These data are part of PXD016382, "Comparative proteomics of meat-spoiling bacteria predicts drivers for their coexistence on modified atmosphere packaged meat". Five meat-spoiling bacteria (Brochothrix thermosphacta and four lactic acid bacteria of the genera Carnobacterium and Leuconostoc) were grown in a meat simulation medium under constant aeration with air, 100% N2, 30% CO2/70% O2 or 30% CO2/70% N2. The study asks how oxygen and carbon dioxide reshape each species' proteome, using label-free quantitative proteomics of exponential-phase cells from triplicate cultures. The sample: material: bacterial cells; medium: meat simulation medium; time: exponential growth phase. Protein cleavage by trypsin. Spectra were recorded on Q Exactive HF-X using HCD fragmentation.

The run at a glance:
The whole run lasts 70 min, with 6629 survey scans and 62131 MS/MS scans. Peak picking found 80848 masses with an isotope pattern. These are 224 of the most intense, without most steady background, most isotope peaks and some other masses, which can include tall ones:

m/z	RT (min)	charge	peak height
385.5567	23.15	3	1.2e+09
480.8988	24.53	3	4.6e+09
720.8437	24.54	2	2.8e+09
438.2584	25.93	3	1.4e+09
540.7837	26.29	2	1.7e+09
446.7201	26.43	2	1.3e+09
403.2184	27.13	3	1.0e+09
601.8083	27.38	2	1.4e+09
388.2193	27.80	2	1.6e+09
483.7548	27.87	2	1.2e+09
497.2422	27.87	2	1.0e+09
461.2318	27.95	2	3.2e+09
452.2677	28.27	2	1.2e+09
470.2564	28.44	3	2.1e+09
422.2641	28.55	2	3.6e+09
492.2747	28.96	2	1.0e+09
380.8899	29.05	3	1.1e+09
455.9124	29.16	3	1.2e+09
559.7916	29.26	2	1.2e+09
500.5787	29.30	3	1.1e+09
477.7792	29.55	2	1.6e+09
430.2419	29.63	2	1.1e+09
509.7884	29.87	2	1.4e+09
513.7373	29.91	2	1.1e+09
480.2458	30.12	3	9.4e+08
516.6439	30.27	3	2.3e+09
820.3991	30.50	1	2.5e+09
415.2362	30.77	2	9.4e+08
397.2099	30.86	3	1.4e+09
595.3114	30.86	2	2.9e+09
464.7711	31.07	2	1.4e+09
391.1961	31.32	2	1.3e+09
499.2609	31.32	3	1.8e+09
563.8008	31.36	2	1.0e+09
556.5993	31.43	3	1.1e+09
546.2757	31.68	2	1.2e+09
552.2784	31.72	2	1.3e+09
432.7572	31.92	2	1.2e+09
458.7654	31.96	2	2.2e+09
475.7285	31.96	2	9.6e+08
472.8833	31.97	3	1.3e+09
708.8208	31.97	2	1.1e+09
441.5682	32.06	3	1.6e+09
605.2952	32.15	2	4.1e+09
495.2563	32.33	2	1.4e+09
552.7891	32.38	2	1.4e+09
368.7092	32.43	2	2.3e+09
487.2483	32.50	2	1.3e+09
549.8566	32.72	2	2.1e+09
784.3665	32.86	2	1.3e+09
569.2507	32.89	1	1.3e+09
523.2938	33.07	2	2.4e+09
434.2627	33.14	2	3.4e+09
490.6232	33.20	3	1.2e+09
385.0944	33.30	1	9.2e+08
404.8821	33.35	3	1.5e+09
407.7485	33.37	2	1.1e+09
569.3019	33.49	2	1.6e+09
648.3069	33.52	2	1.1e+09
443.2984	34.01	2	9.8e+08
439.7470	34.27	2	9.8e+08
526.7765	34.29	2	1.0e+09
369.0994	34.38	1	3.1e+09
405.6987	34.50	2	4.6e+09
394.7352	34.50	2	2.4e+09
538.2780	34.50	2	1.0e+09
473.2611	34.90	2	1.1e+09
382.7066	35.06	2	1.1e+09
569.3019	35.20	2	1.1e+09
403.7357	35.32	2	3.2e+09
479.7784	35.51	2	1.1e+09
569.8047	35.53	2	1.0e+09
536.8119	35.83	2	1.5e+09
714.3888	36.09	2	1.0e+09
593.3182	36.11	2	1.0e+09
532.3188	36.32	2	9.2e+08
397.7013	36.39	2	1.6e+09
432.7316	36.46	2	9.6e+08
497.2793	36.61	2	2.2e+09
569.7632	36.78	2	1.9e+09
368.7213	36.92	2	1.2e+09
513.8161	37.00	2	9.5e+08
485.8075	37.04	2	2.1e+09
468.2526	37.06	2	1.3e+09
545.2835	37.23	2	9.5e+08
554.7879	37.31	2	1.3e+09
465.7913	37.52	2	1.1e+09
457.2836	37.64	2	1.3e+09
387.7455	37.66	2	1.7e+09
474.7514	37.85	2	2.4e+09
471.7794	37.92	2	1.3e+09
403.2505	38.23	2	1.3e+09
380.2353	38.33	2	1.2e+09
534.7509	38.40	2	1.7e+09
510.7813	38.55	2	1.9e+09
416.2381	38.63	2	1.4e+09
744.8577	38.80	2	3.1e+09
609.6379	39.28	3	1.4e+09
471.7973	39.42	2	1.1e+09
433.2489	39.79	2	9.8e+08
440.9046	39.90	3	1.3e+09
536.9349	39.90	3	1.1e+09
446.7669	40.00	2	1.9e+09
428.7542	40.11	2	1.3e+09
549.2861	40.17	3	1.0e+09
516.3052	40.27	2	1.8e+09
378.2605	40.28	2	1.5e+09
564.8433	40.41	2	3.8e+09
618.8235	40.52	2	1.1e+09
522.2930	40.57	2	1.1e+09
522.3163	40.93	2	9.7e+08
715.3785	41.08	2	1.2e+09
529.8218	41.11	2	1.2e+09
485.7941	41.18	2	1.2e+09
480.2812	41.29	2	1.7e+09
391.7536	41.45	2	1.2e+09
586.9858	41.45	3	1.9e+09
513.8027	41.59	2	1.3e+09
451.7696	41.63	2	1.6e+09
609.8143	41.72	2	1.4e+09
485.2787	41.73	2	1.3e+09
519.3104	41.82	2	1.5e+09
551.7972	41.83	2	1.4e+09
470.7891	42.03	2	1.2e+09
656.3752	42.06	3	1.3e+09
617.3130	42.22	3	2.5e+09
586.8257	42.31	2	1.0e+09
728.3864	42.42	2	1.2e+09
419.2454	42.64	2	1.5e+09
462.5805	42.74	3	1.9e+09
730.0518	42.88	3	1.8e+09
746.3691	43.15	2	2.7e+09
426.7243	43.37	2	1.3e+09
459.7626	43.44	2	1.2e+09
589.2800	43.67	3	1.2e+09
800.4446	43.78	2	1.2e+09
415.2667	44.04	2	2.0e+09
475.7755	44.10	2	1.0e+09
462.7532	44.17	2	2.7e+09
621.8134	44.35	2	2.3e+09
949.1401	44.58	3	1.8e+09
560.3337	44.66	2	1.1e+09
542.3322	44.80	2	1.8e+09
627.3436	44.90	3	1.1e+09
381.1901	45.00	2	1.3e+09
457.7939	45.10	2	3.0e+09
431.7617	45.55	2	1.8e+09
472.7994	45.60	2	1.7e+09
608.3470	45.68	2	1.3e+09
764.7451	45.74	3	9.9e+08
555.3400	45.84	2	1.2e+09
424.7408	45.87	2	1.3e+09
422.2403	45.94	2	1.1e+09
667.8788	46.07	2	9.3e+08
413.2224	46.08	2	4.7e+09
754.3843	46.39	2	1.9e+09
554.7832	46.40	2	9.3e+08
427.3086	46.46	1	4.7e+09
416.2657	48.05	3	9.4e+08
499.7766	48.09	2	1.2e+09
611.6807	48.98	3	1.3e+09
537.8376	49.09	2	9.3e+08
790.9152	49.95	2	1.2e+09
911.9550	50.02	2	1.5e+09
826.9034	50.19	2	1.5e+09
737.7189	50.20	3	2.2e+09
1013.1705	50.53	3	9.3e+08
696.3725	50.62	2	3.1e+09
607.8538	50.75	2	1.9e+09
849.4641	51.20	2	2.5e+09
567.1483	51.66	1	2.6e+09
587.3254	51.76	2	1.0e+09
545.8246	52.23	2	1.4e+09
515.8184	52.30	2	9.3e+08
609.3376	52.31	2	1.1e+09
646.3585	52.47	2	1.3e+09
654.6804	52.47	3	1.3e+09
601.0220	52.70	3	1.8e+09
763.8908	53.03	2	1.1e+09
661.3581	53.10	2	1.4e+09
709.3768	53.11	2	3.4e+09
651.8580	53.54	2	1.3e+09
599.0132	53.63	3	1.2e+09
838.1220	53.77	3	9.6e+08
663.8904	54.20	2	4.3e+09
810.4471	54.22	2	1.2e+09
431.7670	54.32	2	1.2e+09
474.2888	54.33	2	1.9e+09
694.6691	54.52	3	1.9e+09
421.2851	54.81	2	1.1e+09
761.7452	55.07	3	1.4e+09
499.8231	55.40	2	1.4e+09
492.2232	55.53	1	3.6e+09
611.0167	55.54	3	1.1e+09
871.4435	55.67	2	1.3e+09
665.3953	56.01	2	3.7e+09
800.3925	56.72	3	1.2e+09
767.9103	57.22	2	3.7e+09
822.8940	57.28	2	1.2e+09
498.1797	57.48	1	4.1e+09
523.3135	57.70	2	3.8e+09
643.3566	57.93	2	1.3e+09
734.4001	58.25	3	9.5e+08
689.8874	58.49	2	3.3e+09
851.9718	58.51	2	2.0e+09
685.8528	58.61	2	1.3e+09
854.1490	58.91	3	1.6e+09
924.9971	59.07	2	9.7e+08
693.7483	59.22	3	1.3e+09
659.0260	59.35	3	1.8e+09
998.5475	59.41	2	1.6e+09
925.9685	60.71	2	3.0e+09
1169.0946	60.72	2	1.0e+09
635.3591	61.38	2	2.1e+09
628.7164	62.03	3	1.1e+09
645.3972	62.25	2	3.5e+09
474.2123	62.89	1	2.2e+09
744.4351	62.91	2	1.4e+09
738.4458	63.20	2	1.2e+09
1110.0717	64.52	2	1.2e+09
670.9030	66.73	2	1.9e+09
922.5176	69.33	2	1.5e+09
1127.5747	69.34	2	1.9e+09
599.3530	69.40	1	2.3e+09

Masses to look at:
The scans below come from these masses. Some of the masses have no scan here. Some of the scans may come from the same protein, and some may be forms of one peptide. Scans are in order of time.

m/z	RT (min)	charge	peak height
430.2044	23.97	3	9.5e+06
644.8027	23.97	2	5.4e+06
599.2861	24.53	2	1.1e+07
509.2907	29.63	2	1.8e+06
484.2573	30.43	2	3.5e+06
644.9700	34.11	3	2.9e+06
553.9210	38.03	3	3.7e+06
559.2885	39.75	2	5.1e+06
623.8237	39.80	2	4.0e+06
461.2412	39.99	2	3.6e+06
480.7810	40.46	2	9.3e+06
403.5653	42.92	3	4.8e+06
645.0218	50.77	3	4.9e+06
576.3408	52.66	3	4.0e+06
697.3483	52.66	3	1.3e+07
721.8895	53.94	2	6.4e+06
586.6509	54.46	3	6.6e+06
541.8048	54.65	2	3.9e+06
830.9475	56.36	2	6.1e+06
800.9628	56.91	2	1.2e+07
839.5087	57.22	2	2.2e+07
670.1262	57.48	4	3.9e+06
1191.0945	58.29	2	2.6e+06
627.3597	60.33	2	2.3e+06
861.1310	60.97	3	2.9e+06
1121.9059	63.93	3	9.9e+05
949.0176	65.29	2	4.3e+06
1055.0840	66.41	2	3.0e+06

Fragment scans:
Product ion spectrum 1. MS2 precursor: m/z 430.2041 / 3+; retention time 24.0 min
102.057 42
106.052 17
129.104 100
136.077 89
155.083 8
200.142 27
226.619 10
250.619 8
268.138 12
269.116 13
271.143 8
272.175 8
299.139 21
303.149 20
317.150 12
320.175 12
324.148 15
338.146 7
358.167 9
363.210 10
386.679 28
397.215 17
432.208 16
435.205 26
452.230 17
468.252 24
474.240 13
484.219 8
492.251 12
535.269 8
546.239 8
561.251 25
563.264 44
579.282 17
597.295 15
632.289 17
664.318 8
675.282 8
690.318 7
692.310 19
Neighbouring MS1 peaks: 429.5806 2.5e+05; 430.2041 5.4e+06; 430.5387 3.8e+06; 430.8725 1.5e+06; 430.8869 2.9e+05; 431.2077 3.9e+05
Fragment annotation: 102.057 = imm(E) | 106.052 = y1 | 136.077 = imm(Y) | 200.142 = int(AK) | 269.116 = y2 | 303.149 = b2-NH3 | 320.175 = b2 | 338.146 = b5-NH3(2+) | 363.210 = int(AKY) | 397.215 = y3 | 435.205 = b3 | 468.252 = y4 | 492.251 = int(EAKY) | 535.269 = a4 | 546.239 = b4-NH3 | 563.264 = b4 | 579.282 = y5-H2O | 597.295 = y5 | 664.318 = a5 | 675.282 = b5-NH3 | 692.310 = b5
Assignment: YRDQEEAKYS
Probability: 99%

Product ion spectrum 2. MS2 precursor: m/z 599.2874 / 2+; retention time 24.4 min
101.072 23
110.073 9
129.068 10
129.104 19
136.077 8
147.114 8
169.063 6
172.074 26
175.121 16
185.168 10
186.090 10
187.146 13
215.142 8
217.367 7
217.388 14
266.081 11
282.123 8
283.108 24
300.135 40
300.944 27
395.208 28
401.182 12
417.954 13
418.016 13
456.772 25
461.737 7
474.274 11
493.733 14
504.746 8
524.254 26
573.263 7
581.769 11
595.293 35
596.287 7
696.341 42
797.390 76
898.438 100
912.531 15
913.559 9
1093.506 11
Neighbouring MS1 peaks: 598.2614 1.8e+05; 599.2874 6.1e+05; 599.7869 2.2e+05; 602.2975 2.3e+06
Fragment annotation: 101.072 = imm(Q) | 136.077 = imm(Y) | 172.074 = b2 | 175.121 = y1 | 186.090 = int(GQ) | 282.123 = b3-H2O | 283.108 = b3-NH3 | 300.135 = b3 | 395.208 = y3 | 401.182 = b4 | 504.746 = y9-H2O(2+) | 524.254 = y4 | 595.293 = y5 | 696.341 = y6 | 797.390 = y7 | 898.438 = y8
Assignment: NGQTTTAEGYR
Probability: 99%

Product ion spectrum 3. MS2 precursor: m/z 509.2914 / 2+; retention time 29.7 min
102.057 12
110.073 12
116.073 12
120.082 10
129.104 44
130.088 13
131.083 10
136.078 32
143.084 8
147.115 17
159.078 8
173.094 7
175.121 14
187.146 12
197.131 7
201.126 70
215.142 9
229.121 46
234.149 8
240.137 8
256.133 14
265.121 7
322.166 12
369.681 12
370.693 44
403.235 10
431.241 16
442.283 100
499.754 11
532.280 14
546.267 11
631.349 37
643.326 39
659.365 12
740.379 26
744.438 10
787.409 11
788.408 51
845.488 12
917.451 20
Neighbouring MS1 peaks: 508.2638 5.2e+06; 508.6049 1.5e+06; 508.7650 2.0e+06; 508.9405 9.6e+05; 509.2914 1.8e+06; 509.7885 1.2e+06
Fragment annotation: no ion series assigned
Assignment: no reliable match

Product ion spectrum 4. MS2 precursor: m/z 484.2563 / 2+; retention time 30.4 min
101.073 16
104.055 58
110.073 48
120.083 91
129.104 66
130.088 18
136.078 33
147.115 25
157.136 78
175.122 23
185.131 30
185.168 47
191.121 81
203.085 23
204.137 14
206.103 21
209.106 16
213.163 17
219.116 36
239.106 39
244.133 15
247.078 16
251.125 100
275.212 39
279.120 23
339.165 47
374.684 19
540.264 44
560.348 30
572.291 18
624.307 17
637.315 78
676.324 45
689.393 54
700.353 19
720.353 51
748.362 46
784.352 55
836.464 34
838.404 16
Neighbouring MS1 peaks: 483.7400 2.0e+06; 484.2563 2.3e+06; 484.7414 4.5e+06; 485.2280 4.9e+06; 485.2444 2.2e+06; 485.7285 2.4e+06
Fragment annotation: 104.055 = imm(M) | 120.083 = imm(F) | 129.104 = y1-H2O | 130.088 = y1-NH3 | 147.115 = y1 | 251.125 = a2 | 275.212 = y2 | 279.120 = b2 | 560.348 = y5 | 689.393 = y6 | 836.464 = y7
Assignment: MFEAVDKK
Probability: 99%

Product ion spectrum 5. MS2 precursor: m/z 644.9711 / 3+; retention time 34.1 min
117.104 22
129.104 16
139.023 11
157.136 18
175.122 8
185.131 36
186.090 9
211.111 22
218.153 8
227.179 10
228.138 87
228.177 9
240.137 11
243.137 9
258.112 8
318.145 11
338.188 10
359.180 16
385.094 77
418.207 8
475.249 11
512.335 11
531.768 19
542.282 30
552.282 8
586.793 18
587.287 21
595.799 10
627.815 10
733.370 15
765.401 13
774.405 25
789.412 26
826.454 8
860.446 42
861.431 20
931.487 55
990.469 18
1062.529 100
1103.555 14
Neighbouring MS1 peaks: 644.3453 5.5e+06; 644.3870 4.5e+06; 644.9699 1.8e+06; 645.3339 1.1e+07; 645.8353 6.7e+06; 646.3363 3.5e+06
Fragment annotation: no ion series assigned
Assignment: none found

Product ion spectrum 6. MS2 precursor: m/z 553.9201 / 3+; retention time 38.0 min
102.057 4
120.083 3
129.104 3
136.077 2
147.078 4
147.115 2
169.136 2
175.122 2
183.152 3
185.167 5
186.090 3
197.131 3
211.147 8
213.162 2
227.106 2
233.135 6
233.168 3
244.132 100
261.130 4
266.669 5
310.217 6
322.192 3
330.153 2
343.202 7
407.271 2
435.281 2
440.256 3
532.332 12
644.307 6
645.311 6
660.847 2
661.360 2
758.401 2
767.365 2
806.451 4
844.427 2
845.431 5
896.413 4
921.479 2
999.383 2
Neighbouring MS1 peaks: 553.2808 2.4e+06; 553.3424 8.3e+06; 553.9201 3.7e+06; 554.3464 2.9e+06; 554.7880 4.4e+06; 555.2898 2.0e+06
Fragment annotation: 102.057 = imm(E) | 120.083 = imm(F) | 175.122 = y1 | 266.669 = y4(2+) | 322.192 = y2 | 435.281 = y3 | 532.332 = y4 | 999.383 = b9
Assignment: DGTQHESDEEPIFR
Probability: 90%

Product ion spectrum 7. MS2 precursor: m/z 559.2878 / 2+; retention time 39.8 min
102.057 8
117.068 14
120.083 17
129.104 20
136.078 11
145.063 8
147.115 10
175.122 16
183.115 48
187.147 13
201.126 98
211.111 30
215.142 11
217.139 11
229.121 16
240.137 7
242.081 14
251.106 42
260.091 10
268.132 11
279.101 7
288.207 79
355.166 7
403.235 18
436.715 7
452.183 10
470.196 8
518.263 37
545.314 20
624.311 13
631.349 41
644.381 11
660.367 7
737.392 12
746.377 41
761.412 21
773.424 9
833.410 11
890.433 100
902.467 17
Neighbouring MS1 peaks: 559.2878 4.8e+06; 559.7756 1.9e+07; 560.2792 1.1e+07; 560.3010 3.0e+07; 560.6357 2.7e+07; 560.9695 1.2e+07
Fragment annotation: 120.083 = imm(F) | 147.115 = y1 | 201.126 = y2-NH3
Assignment: FSTSAFATSAK
Probability: 60%

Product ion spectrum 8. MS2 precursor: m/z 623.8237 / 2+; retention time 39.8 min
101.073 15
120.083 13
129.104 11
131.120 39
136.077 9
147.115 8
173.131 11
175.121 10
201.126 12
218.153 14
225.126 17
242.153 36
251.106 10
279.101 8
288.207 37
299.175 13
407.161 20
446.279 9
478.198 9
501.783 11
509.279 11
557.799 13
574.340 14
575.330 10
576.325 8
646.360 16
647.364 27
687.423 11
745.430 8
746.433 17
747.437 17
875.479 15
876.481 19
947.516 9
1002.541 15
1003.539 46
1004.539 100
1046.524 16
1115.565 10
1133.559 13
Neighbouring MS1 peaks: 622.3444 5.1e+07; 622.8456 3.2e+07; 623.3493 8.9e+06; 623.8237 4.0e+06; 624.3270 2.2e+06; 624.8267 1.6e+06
Fragment annotation: 101.073 = imm(Q) | 173.131 = a2 | 175.121 = y1 | 201.126 = b2 | 446.279 = y4 | 574.340 = y5 | 687.423 = y6 | 1046.524 = y9 | 1133.559 = y10
Assignment: LSDDELQATVR
Probability: 90%
Probably co-isolated: LQGAEVAATDLR (2+), giving 242.153 = b2 | 288.207 = y2 | 299.175 = b3 | 646.360 = y6 | 745.430 = y7 | 1002.541 = y10

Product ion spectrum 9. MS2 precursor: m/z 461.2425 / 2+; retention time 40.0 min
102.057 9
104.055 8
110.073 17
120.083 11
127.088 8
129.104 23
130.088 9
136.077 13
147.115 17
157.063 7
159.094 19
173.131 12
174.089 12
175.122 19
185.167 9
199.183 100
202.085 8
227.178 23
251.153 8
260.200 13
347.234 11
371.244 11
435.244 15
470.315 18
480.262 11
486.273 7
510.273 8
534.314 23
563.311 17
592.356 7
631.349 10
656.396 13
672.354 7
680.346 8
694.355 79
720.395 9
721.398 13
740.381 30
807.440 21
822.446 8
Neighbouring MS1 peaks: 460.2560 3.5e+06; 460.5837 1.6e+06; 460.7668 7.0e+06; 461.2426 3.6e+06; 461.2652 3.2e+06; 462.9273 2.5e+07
Fragment annotation: 104.055 = imm(M) | 159.094 = imm(W) | 174.089 = a2 | 175.122 = y1 | 202.085 = b2 | 371.244 = y3-CH4SO | 435.244 = y3 | 470.315 = y4-CH4SO | 534.314 = y4 | 656.396 = y5-CH4SO | 720.395 = y5
Assignment: NSWVIM[Oxidation]R
Probability: 99%

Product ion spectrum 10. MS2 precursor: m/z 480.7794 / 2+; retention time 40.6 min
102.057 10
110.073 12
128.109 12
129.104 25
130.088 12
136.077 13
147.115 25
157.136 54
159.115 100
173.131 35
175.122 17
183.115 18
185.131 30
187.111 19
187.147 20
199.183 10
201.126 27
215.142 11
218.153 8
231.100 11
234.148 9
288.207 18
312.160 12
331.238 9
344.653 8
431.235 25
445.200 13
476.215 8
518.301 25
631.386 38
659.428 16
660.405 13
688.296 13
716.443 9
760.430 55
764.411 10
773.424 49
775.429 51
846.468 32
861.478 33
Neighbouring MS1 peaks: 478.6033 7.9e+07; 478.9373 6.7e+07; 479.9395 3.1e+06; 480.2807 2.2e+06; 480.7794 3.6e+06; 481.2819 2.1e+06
Fragment annotation: 102.057 = imm(E) | 173.131 = a2 | 175.122 = y1 | 183.115 = b2-H2O | 201.126 = b2 | 288.207 = y2 | 312.160 = b3-H2O | 518.301 = y4 | 631.386 = y5 | 760.430 = y6 | 861.478 = y7
Assignment: VTELTELR
Probability: 98%
Probably co-isolated: LADSIEIAK (2+), giving 147.115 = y1 | 185.131 = b2 | 218.153 = y2 | 331.238 = y3 | 660.405 = y6 | 775.429 = y7 | 846.468 = y8

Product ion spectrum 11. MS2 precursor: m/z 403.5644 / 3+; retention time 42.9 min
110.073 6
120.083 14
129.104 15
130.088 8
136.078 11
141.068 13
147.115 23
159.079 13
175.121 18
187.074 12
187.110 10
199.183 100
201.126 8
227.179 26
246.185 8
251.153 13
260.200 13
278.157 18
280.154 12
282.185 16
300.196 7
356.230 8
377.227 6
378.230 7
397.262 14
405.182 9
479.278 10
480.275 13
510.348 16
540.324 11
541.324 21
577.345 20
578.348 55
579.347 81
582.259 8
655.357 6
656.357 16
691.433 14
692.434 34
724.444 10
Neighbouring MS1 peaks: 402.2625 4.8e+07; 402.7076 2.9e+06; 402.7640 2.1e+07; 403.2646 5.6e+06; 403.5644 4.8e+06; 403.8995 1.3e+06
Fragment annotation: 110.073 = imm(H) | 129.104 = y1-H2O | 130.088 = y1-NH3 | 147.115 = y1 | 260.200 = y2 | 397.262 = y3 | 510.348 = y4 | 582.259 = b5-H2O | 724.444 = y6
Assignment: QNEIDVIHIK
Probability: 90%

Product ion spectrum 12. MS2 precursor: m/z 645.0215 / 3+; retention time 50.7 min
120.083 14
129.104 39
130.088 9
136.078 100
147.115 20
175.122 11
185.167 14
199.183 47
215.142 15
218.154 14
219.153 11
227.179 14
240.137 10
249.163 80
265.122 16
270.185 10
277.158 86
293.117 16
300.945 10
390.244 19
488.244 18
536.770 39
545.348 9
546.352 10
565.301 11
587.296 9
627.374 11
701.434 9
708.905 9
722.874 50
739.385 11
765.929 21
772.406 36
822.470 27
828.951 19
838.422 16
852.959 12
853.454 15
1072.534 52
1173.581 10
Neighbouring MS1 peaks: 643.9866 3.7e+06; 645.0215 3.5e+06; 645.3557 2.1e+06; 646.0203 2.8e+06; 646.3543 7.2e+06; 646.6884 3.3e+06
Fragment annotation: 136.078 = imm(Y) | 175.122 = y1 | 215.142 = int(LT) | 249.163 = a2 | 270.185 = int(IVG) | 277.158 = b2 | 390.244 = b3 | 488.244 = y8(2+) | 536.770 = y9(2+) | 565.301 = y5 | 587.296 = y10(2+) | 722.874 = y13(2+) | 772.406 = y14(2+) | 828.951 = y15(2+) | 838.422 = y7 | 1072.534 = y9 | 1173.581 = y10
Assignment: LYIVGLTTPHC[Carbamidomethyl]ISTTTR
Probability: 99%

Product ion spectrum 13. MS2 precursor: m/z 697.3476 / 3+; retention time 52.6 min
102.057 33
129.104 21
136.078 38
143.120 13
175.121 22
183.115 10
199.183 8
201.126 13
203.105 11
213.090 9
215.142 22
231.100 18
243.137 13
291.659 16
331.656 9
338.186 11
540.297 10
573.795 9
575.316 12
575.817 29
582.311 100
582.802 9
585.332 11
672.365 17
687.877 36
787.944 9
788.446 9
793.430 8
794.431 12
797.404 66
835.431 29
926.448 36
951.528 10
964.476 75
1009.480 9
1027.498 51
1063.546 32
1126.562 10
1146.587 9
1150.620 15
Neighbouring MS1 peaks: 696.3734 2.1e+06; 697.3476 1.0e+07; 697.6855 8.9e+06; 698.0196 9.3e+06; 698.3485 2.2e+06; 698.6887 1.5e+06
Fragment annotation: 102.057 = imm(E) | 136.078 = imm(Y) | 175.121 = y1 | 183.115 = int(VT-H2O) | 201.126 = int(VT) | 203.105 = int(TE-CO) | 213.090 = int(TE-H2O) | 231.100 = int(TE) | 291.659 = y4(2+) | 338.186 = y2 | 573.795 = b10-H2O(2+) | 582.311 = y4 | 582.802 = b10(2+) | 585.332 = b5 | 672.365 = b6 | 797.404 = y6 | 835.431 = b7 | 926.448 = y7 | 964.476 = b8 | 1009.480 = y8-H2O | 1027.498 = y8 | 1063.546 = b9 | 1126.562 = y9 | 1146.587 = b10-H2O
Assignment: KLDLDSYEVTETNPFYR
Probability: 99%

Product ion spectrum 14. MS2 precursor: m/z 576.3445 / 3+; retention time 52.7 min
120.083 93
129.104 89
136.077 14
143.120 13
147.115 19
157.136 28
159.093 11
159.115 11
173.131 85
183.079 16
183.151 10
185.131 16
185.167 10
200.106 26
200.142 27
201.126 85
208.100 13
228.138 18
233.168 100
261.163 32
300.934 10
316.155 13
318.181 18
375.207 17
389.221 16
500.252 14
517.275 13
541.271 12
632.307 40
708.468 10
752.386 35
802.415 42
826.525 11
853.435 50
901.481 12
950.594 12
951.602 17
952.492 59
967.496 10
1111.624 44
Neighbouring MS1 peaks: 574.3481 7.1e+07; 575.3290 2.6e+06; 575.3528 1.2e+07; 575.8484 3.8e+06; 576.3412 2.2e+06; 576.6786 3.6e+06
Fragment annotation: 120.083 = imm(F) | 129.104 = y1-H2O | 147.115 = y1 | 200.106 = int(QA) | 200.142 = int(IN-CO) | 228.138 = int(IN) | 233.168 = a2 | 261.163 = b2 | 318.181 = y4 | 375.207 = b3 | 389.221 = y5 | 500.252 = y6-NH3 | 517.275 = y6 | 632.307 = y7 | 802.415 = y9 | 826.525 = b7 | 901.481 = y10 | 1111.624 = y12
Assignment: FINLKPIVGLDQAGGGK
Probability: 90%

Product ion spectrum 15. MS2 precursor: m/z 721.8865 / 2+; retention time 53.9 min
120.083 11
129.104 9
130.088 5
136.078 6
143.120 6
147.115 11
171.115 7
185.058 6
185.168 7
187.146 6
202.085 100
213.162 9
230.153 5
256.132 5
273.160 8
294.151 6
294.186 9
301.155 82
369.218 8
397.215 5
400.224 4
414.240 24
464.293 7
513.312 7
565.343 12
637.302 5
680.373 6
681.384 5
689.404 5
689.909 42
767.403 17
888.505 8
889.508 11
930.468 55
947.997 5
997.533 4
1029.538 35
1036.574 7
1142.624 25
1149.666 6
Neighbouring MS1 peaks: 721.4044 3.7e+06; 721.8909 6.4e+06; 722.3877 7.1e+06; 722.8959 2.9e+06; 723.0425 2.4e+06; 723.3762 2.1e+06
Fragment annotation: 120.083 = imm(F) | 129.104 = y1-H2O | 130.088 = y1-NH3 | 136.078 = imm(Y) | 143.120 = int(GL-CO) | 147.115 = y1 | 171.115 = int(GL) | 185.058 = b2-NH3 | 185.168 = int(VL-CO) | 202.085 = b2 | 213.162 = int(VL) | 273.160 = a3 | 294.186 = y2 | 301.155 = b3 | 397.215 = b4-NH3 | 414.240 = b4 | 464.293 = y4 | 513.312 = b5 | 565.343 = y5 | 680.373 = y6 | 767.403 = y7 | 930.468 = y8 | 1029.538 = y9 | 1142.624 = y10
Assignment: SNVLVYSDTGLFK
Probability: 90%

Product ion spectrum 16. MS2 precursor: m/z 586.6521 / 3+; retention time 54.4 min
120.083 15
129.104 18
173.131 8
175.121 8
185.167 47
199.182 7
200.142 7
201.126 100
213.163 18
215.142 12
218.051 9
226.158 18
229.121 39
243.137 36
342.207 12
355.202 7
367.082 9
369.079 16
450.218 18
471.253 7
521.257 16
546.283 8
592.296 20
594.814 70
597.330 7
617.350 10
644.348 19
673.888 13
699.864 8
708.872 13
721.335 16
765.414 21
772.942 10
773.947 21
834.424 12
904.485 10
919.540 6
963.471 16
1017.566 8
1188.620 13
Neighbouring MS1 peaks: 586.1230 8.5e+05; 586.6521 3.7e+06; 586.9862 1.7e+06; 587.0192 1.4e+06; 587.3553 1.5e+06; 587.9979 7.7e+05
Fragment annotation: 175.121 = y1 | 201.126 = a2 | 215.142 = int(IE-CO) | 226.158 = int(PK) | 229.121 = b2 | 243.137 = int(IE) | 342.207 = b3 | 355.202 = int(PKE) | 450.218 = y4 | 471.253 = b4 | 521.257 = y5 | 546.283 = y10(2+) | 592.296 = y6 | 594.814 = y11(2+) | 597.330 = int(PKEIE) | 644.348 = y12(2+) | 699.864 = y13-H2O(2+) | 708.872 = y13(2+) | 721.335 = y7 | 765.414 = y14(2+) | 834.424 = y8 | 963.471 = y9 | 1188.620 = y11
Assignment: DIIEVPKEIEAASGMR
Probability: 99%

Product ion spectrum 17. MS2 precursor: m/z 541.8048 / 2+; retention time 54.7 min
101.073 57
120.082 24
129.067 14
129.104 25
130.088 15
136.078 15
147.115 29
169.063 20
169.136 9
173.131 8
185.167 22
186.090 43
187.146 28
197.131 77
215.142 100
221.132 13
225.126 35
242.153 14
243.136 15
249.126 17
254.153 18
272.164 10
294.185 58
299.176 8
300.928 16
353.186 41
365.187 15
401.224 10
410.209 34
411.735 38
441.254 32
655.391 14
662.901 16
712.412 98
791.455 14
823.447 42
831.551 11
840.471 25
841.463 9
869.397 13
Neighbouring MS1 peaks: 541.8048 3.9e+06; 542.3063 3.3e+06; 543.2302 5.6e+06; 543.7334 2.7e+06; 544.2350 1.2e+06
Fragment annotation: 101.073 = imm(Q) | 120.082 = imm(F) | 129.104 = y1-H2O | 130.088 = y1-NH3 | 147.115 = y1 | 186.090 = int(QG) | 215.142 = a2 | 221.132 = int(TF-CO) | 225.126 = b2-H2O | 242.153 = int(LQ) | 243.136 = b2 | 249.126 = int(TF) | 254.153 = int(GIT-H2O) | 272.164 = int(GIT) | 294.185 = y2 | 299.176 = int(LQG) | 353.186 = b3-H2O | 410.209 = b4-H2O | 411.735 = y7-H2O(2+) | 441.254 = y3 | 655.391 = y5 | 712.412 = y6 | 823.447 = y7-NH3 | 840.471 = y7
Assignment: ELQGITFFK
Probability: 99%

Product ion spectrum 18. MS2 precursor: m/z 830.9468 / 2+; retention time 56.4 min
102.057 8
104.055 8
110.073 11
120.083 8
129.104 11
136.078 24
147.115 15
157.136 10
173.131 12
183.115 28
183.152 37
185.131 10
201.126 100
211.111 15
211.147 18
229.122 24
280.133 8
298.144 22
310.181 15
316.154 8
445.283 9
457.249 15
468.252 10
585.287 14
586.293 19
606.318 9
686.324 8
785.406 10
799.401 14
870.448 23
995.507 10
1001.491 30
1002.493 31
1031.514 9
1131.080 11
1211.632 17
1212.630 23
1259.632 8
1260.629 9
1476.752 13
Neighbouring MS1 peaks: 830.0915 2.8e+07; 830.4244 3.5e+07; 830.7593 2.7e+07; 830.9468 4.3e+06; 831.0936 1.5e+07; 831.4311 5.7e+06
Fragment annotation: 104.055 = imm(M) | 147.115 = y1 | 157.136 = a2 | 185.131 = b2 | 445.283 = y4 | 468.252 = b5-H2O
Assignment: ALTEAEMDLLQGIQK selected as M+1
Probability: 35%

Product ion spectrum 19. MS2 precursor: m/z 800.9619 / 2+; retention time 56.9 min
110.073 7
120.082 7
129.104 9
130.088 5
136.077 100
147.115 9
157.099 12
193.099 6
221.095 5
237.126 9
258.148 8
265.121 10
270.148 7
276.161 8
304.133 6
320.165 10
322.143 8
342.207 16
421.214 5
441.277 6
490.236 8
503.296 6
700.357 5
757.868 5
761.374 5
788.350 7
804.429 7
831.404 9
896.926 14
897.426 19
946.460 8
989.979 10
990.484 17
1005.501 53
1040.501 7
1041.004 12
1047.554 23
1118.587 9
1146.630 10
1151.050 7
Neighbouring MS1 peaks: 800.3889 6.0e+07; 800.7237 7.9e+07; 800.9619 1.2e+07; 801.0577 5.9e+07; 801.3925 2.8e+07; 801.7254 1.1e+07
Fragment annotation: 342.207 = b3 | 700.357 = y7-NH3 | 804.429 = y8 | 1047.554 = y11 | 1146.630 = y12
Assignment: IDILVGSVSEATALGR
Probability: 90%

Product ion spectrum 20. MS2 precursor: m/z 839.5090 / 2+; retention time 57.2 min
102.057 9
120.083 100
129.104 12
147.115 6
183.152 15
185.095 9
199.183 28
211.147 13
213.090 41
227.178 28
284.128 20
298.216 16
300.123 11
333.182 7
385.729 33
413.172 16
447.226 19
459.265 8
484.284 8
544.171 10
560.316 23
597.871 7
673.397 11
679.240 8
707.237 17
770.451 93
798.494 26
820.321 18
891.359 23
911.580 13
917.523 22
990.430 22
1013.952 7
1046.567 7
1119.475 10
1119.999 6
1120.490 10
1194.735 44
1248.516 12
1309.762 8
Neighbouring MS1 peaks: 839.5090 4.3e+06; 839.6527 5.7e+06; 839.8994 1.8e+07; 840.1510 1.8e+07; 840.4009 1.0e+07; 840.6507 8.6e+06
Fragment annotation: 199.183 = a2 | 227.178 = b2 | 284.128 = int(ADP) | 298.216 = b3 | 300.123 = int(DPS) | 484.284 = b5 | 597.871 = y11(2+) | 798.494 = y7 | 911.580 = y8 | 1194.735 = y11 | 1309.762 = y12
Assignment: IIAADPSVLPLNTVVR
Probability: 90%

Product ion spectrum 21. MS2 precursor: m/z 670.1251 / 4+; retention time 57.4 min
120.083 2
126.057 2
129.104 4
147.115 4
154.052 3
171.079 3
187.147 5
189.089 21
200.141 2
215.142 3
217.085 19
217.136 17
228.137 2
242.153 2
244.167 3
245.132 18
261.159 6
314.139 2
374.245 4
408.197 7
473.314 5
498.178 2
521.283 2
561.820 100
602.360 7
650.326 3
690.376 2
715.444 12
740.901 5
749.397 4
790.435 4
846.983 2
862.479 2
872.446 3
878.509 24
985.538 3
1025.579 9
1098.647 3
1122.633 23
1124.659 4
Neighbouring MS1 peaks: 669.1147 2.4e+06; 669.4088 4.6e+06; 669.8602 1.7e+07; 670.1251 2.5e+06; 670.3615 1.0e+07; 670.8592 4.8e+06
Fragment annotation: 129.104 = y1-H2O | 147.115 = y1 | 244.167 = y2 | 690.376 = y13(2+) | 740.901 = y14(2+) | 790.435 = y15(2+) | 846.983 = y16(2+) | 872.446 = b8 | 985.538 = b9
Assignment: LDKDTEGLLLVTNDGTLAHNLLSPK
Probability: 90%

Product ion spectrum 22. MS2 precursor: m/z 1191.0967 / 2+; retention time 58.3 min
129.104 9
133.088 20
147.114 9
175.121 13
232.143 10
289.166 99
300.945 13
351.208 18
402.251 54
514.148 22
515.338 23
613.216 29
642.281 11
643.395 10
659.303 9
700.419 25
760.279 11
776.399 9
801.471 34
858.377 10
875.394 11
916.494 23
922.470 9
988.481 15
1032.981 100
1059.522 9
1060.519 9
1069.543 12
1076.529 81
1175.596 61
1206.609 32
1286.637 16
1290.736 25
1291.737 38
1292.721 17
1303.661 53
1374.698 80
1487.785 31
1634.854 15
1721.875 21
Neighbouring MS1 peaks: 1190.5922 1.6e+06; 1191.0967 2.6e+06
Fragment annotation: 175.121 = y1 | 232.143 = y2 | 289.166 = y3 | 402.251 = y4 | 515.338 = y5 | 642.281 = b7-NH3 | 643.395 = y7 | 659.303 = b7 | 700.419 = y8 | 801.471 = y9 | 875.394 = b9-H2O | 916.494 = y10 | 988.481 = b10-H2O | 1059.522 = b11-H2O | 1060.519 = b11-NH3 | 1076.529 = y11 | 1175.596 = y12 | 1303.661 = y13 | 1374.698 = y14 | 1487.785 = y15 | 1634.854 = y16 | 1721.875 = y17
Assignment: VTTGNGESFLAQVC[Carbamidomethyl]DTGGAIIGGR selected as M+1
Probability: 95%

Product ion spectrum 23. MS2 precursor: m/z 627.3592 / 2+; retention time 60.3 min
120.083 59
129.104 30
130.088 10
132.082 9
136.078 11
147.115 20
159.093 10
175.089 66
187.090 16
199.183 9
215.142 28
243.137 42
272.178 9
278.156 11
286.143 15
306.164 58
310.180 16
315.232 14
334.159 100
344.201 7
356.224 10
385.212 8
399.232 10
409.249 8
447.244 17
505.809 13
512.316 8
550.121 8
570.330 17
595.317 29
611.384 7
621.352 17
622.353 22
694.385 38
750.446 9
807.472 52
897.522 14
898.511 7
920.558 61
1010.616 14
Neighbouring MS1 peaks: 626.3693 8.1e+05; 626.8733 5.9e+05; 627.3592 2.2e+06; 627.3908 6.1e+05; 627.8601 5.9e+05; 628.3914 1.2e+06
Fragment annotation: 120.083 = imm(F) | 129.104 = y1-H2O | 130.088 = y1-NH3 | 136.078 = imm(Y) | 147.115 = y1 | 159.093 = imm(W) | 286.143 = int(VGE) | 306.164 = a2 | 310.180 = y2 | 334.159 = b2 | 385.212 = int(VGEV) | 399.232 = int(IVGE) | 409.249 = y3 | 447.244 = b3 | 595.317 = y5 | 694.385 = y6 | 807.472 = y7 | 920.558 = y8
Assignment: FWIIVGEVYK
Probability: 99%

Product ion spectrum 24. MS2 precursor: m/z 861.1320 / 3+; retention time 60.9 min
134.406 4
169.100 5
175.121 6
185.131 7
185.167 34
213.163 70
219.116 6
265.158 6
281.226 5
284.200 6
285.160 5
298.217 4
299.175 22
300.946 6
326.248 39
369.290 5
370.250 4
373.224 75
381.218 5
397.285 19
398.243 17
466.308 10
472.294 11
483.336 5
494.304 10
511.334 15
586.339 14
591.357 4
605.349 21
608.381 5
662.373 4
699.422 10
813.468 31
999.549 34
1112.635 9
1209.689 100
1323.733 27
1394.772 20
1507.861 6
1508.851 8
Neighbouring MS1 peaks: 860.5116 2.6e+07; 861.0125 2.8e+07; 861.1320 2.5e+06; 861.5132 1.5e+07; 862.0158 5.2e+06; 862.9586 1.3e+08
Fragment annotation: no ion series assigned
Assignment: not identified

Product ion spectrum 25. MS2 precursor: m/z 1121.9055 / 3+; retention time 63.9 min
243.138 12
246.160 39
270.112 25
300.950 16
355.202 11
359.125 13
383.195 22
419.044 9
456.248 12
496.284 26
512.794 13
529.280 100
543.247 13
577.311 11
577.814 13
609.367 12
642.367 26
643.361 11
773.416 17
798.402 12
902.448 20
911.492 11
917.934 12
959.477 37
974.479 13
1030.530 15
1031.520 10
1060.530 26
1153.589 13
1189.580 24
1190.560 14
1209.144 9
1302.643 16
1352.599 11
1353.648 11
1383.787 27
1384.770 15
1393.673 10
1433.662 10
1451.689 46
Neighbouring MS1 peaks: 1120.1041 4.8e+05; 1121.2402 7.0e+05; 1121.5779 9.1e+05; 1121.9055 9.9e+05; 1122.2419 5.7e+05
Fragment annotation: 243.138 = int(EI) | 246.160 = y2 | 270.112 = int(PGD) | 383.195 = int(PGDI) | 496.284 = int(PGDII) | 529.280 = y5 | 609.367 = int(PGDIIL) | 642.367 = y6 | 773.416 = y7 | 902.448 = y8 | 959.477 = y9 | 1030.530 = b19(2+) | 1060.530 = y10 | 1189.580 = y11 | 1302.643 = y12 | 1433.662 = b13-H2O | 1451.689 = b13
Assignment: EGQTEEIDAHELVPGDIILLETGEMIPADAR selected as M+2
Probability: 90%

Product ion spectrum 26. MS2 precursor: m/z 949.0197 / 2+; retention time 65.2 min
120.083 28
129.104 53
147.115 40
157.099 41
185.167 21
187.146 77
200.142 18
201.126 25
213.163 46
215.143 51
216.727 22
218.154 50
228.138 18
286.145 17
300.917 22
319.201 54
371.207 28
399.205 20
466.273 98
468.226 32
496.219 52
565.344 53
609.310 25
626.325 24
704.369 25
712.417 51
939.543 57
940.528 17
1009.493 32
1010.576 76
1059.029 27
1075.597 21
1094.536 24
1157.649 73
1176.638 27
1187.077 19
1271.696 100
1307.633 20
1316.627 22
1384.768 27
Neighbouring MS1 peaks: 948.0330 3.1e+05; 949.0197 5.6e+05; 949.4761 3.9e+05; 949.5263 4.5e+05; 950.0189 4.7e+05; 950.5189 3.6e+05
Fragment annotation: 120.083 = imm(F) | 129.104 = a2 | 147.115 = y1 | 157.099 = b2 | 200.142 = a3 | 201.126 = y2-NH3 | 218.154 = y2 | 228.138 = b3 | 319.201 = y3 | 371.207 = a6 | 399.205 = b6 | 466.273 = y4 | 496.219 = b7-NH3 | 565.344 = y5 | 609.310 = b8-NH3 | 626.325 = b8 | 712.417 = y6 | 939.543 = y8 | 1010.576 = y9 | 1157.649 = y10 | 1271.696 = y11 | 1384.768 = y12
Assignment: GVAGGGNLNFANLFVFTAK
Probability: 99%

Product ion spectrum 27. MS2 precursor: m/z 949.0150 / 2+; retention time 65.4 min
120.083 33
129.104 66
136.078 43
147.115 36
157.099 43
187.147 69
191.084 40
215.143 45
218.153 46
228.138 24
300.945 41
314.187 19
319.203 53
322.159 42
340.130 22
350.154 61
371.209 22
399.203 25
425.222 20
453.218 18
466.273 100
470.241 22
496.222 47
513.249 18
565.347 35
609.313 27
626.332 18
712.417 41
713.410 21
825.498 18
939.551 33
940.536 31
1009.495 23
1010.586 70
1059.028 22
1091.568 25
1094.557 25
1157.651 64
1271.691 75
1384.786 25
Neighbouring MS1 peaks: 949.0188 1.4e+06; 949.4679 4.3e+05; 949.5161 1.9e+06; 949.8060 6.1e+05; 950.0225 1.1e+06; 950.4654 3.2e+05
The same precursor as scan 26 and at about the same time. Recurring here: scan 26's y4, y5, y6, y8, y9, y10, y11 and y12.
Fragment annotation: 120.083 = imm(F) | 129.104 = a2 | 147.115 = y1 | 157.099 = b2 | 218.153 = y2 | 228.138 = b3 | 319.203 = y3 | 371.209 = a6 | 399.203 = b6 | 466.273 = y4 | 496.222 = b7-NH3 | 513.249 = b7 | 565.347 = y5 | 609.313 = b8-NH3 | 626.332 = b8 | 712.417 = y6 | 825.498 = y7 | 939.551 = y8 | 1010.586 = y9 | 1157.651 = y10 | 1271.691 = y11 | 1384.786 = y12
Assignment: GVAGGGNLNFANLFVFTAK
Probability: 99%

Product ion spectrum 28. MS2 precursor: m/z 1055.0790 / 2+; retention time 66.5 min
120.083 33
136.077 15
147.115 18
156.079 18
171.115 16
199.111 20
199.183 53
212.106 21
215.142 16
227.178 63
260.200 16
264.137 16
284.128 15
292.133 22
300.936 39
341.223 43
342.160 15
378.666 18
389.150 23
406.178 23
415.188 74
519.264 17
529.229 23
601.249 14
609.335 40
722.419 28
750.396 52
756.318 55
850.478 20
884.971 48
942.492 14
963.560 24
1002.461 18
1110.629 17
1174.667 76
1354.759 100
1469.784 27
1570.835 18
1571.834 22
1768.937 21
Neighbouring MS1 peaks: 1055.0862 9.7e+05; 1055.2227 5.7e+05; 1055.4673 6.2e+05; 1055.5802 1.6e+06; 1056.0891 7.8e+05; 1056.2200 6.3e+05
Fragment annotation: 120.083 = imm(F) | 136.077 = imm(Y) | 147.115 = y1 | 171.115 = int(IG) | 199.111 = int(PT) | 199.183 = a2 | 212.106 = int(NP) | 227.178 = b2 | 260.200 = y2 | 341.223 = b3 | 415.188 = int(PTTD) | 609.335 = y5 | 722.419 = y6 | 850.478 = y7 | 884.971 = y15(2+) | 963.560 = y8 | 1110.629 = y9 | 1354.759 = y11 | 1469.784 = y12 | 1570.835 = y13 | 1571.834 = y13+i | 1768.937 = y15
Assignment: LLNPTTDPFFLQIGYELK
Probability: 99%

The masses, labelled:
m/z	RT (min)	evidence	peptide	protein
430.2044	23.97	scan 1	YRDQEEAKYS	Hydrolase (A0AAW9JNQ7)
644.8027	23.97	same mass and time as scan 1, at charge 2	YRDQEEAKYS	Hydrolase (A0AAW9JNQ7)
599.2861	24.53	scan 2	NGQTTTAEGYR	3D domain-containing protein (A0AAW9JQH2)
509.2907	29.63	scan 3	no label	-
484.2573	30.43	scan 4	MFEAVDKK	Pseudouridine synthase (A0AAW9K751)
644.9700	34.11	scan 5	no label	-
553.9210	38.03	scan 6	DGTQHESDEEPIFR	DegV family protein (A0AAW9K3G5)
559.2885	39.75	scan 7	FSTSAFATSAK (uncertain)	DegV family protein (A0AAW9K3G5), if the peptide is right
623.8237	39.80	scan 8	LSDDELQATVR	P-type Ca(2+) transporter (A0AAW9JZU6)
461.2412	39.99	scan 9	NSWVIM[Oxidation]R	ABC transporter permease (A0AAW9K3U4)
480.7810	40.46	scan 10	VTELTELR	xerD
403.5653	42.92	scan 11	QNEIDVIHIK	Cysteine hydrolase family protein (A0AAW9JQV2)
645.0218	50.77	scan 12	LYIVGLTTPHC[Carbamidomethyl]ISTTTR	Cysteine hydrolase family protein (A0AAW9JQV2)
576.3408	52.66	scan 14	FINLKPIVGLDQAGGGK	DegV family protein (A0AAW9K3G5)
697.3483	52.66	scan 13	KLDLDSYEVTETNPFYR	nrdI
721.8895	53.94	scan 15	SNVLVYSDTGLFK	ABC transporter permease (A0AAW9K3U4)
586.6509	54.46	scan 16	DIIEVPKEIEAASGMR	Hydrolase (A0AAW9JNQ7)
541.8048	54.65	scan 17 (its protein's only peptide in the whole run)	ELQGITFFK	Lipoprotein (A0AAW9JR54) (rests on one peptide)
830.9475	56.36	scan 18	ALTEAEMDLLQGIQK selected as M+1 (only a guess)	Pseudouridine synthase (A0AAW9K751), if the peptide is right
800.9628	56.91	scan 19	IDILVGSVSEATALGR	3D domain-containing protein (A0AAW9JQH2)
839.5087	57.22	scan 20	IIAADPSVLPLNTVVR	3D domain-containing protein (A0AAW9JQH2)
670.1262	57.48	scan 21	LDKDTEGLLLVTNDGTLAHNLLSPK	Pseudouridine synthase (A0AAW9K751)
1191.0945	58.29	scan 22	VTTGNGESFLAQVC[Carbamidomethyl]DTGGAIIGGR selected as M+1	3D domain-containing protein (A0AAW9JQH2)
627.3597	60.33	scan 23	FWIIVGEVYK	ABC transporter permease (A0AAW9K3U4)
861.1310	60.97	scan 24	no label	-
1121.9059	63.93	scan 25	EGQTEEIDAHELVPGDIILLETGEMIPADAR selected as M+2	P-type Ca(2+) transporter (A0AAW9JZU6)
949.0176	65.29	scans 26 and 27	GVAGGGNLNFANLFVFTAK	nrdI
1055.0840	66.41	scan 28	LLNPTTDPFFLQIGYELK	3D domain-containing protein (A0AAW9JQH2)

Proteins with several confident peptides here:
- Scans 1 and 16: 2 peptides of Hydrolase (RAK27_00970, A0AAW9JNQ7). These scans cover residues 17-32 and 219-228 of its 228 residues.
- Scans 2, 19, 20, 22 and 28: 5 peptides of 3D domain-containing protein (RAK27_03570, A0AAW9JQH2). These scans cover residues 63-80 and 170-236 of its 244 residues.
- Scans 4 and 21: 2 peptides of Pseudouridine synthase (RAK27_15470, A0AAW9K751). These scans cover residues 102-126 and 195-202 of its 243 residues. Scan 18 may belong here too.
- Scans 6 and 14: 2 peptides of DegV family protein (RAK27_03735, A0AAW9K3G5). These scans cover residues 228-241 and 503-519 of its 609 residues. Scan 7 may belong here too.
- Scans 8 and 25: 2 peptides of P-type Ca(2+) transporter (RAK27_10115, A0AAW9JZU6). These scans cover residues 127-157 and 568-578 of its 877 residues.
- Scans 9, 15 and 23: 3 peptides of ABC transporter permease (RAK27_06870, A0AAW9K3U4). These scans cover residues 4-13, 391-403 and 407-413 of its 419 residues.
- Scans 11 and 12: 2 peptides of Cysteine hydrolase family protein (RAK27_04405, A0AAW9JQV2). These scans cover residues 44-53 and 110-126 of its 186 residues.
- Scans 13, 26 and 27: 2 peptides of Class Ib ribonucleoside-diphosphate reductase assembly flavoprotein NrdI (nrdI, A0AAW9K4C6). These scans cover residues 18-34 and 69-87 of its 126 residues.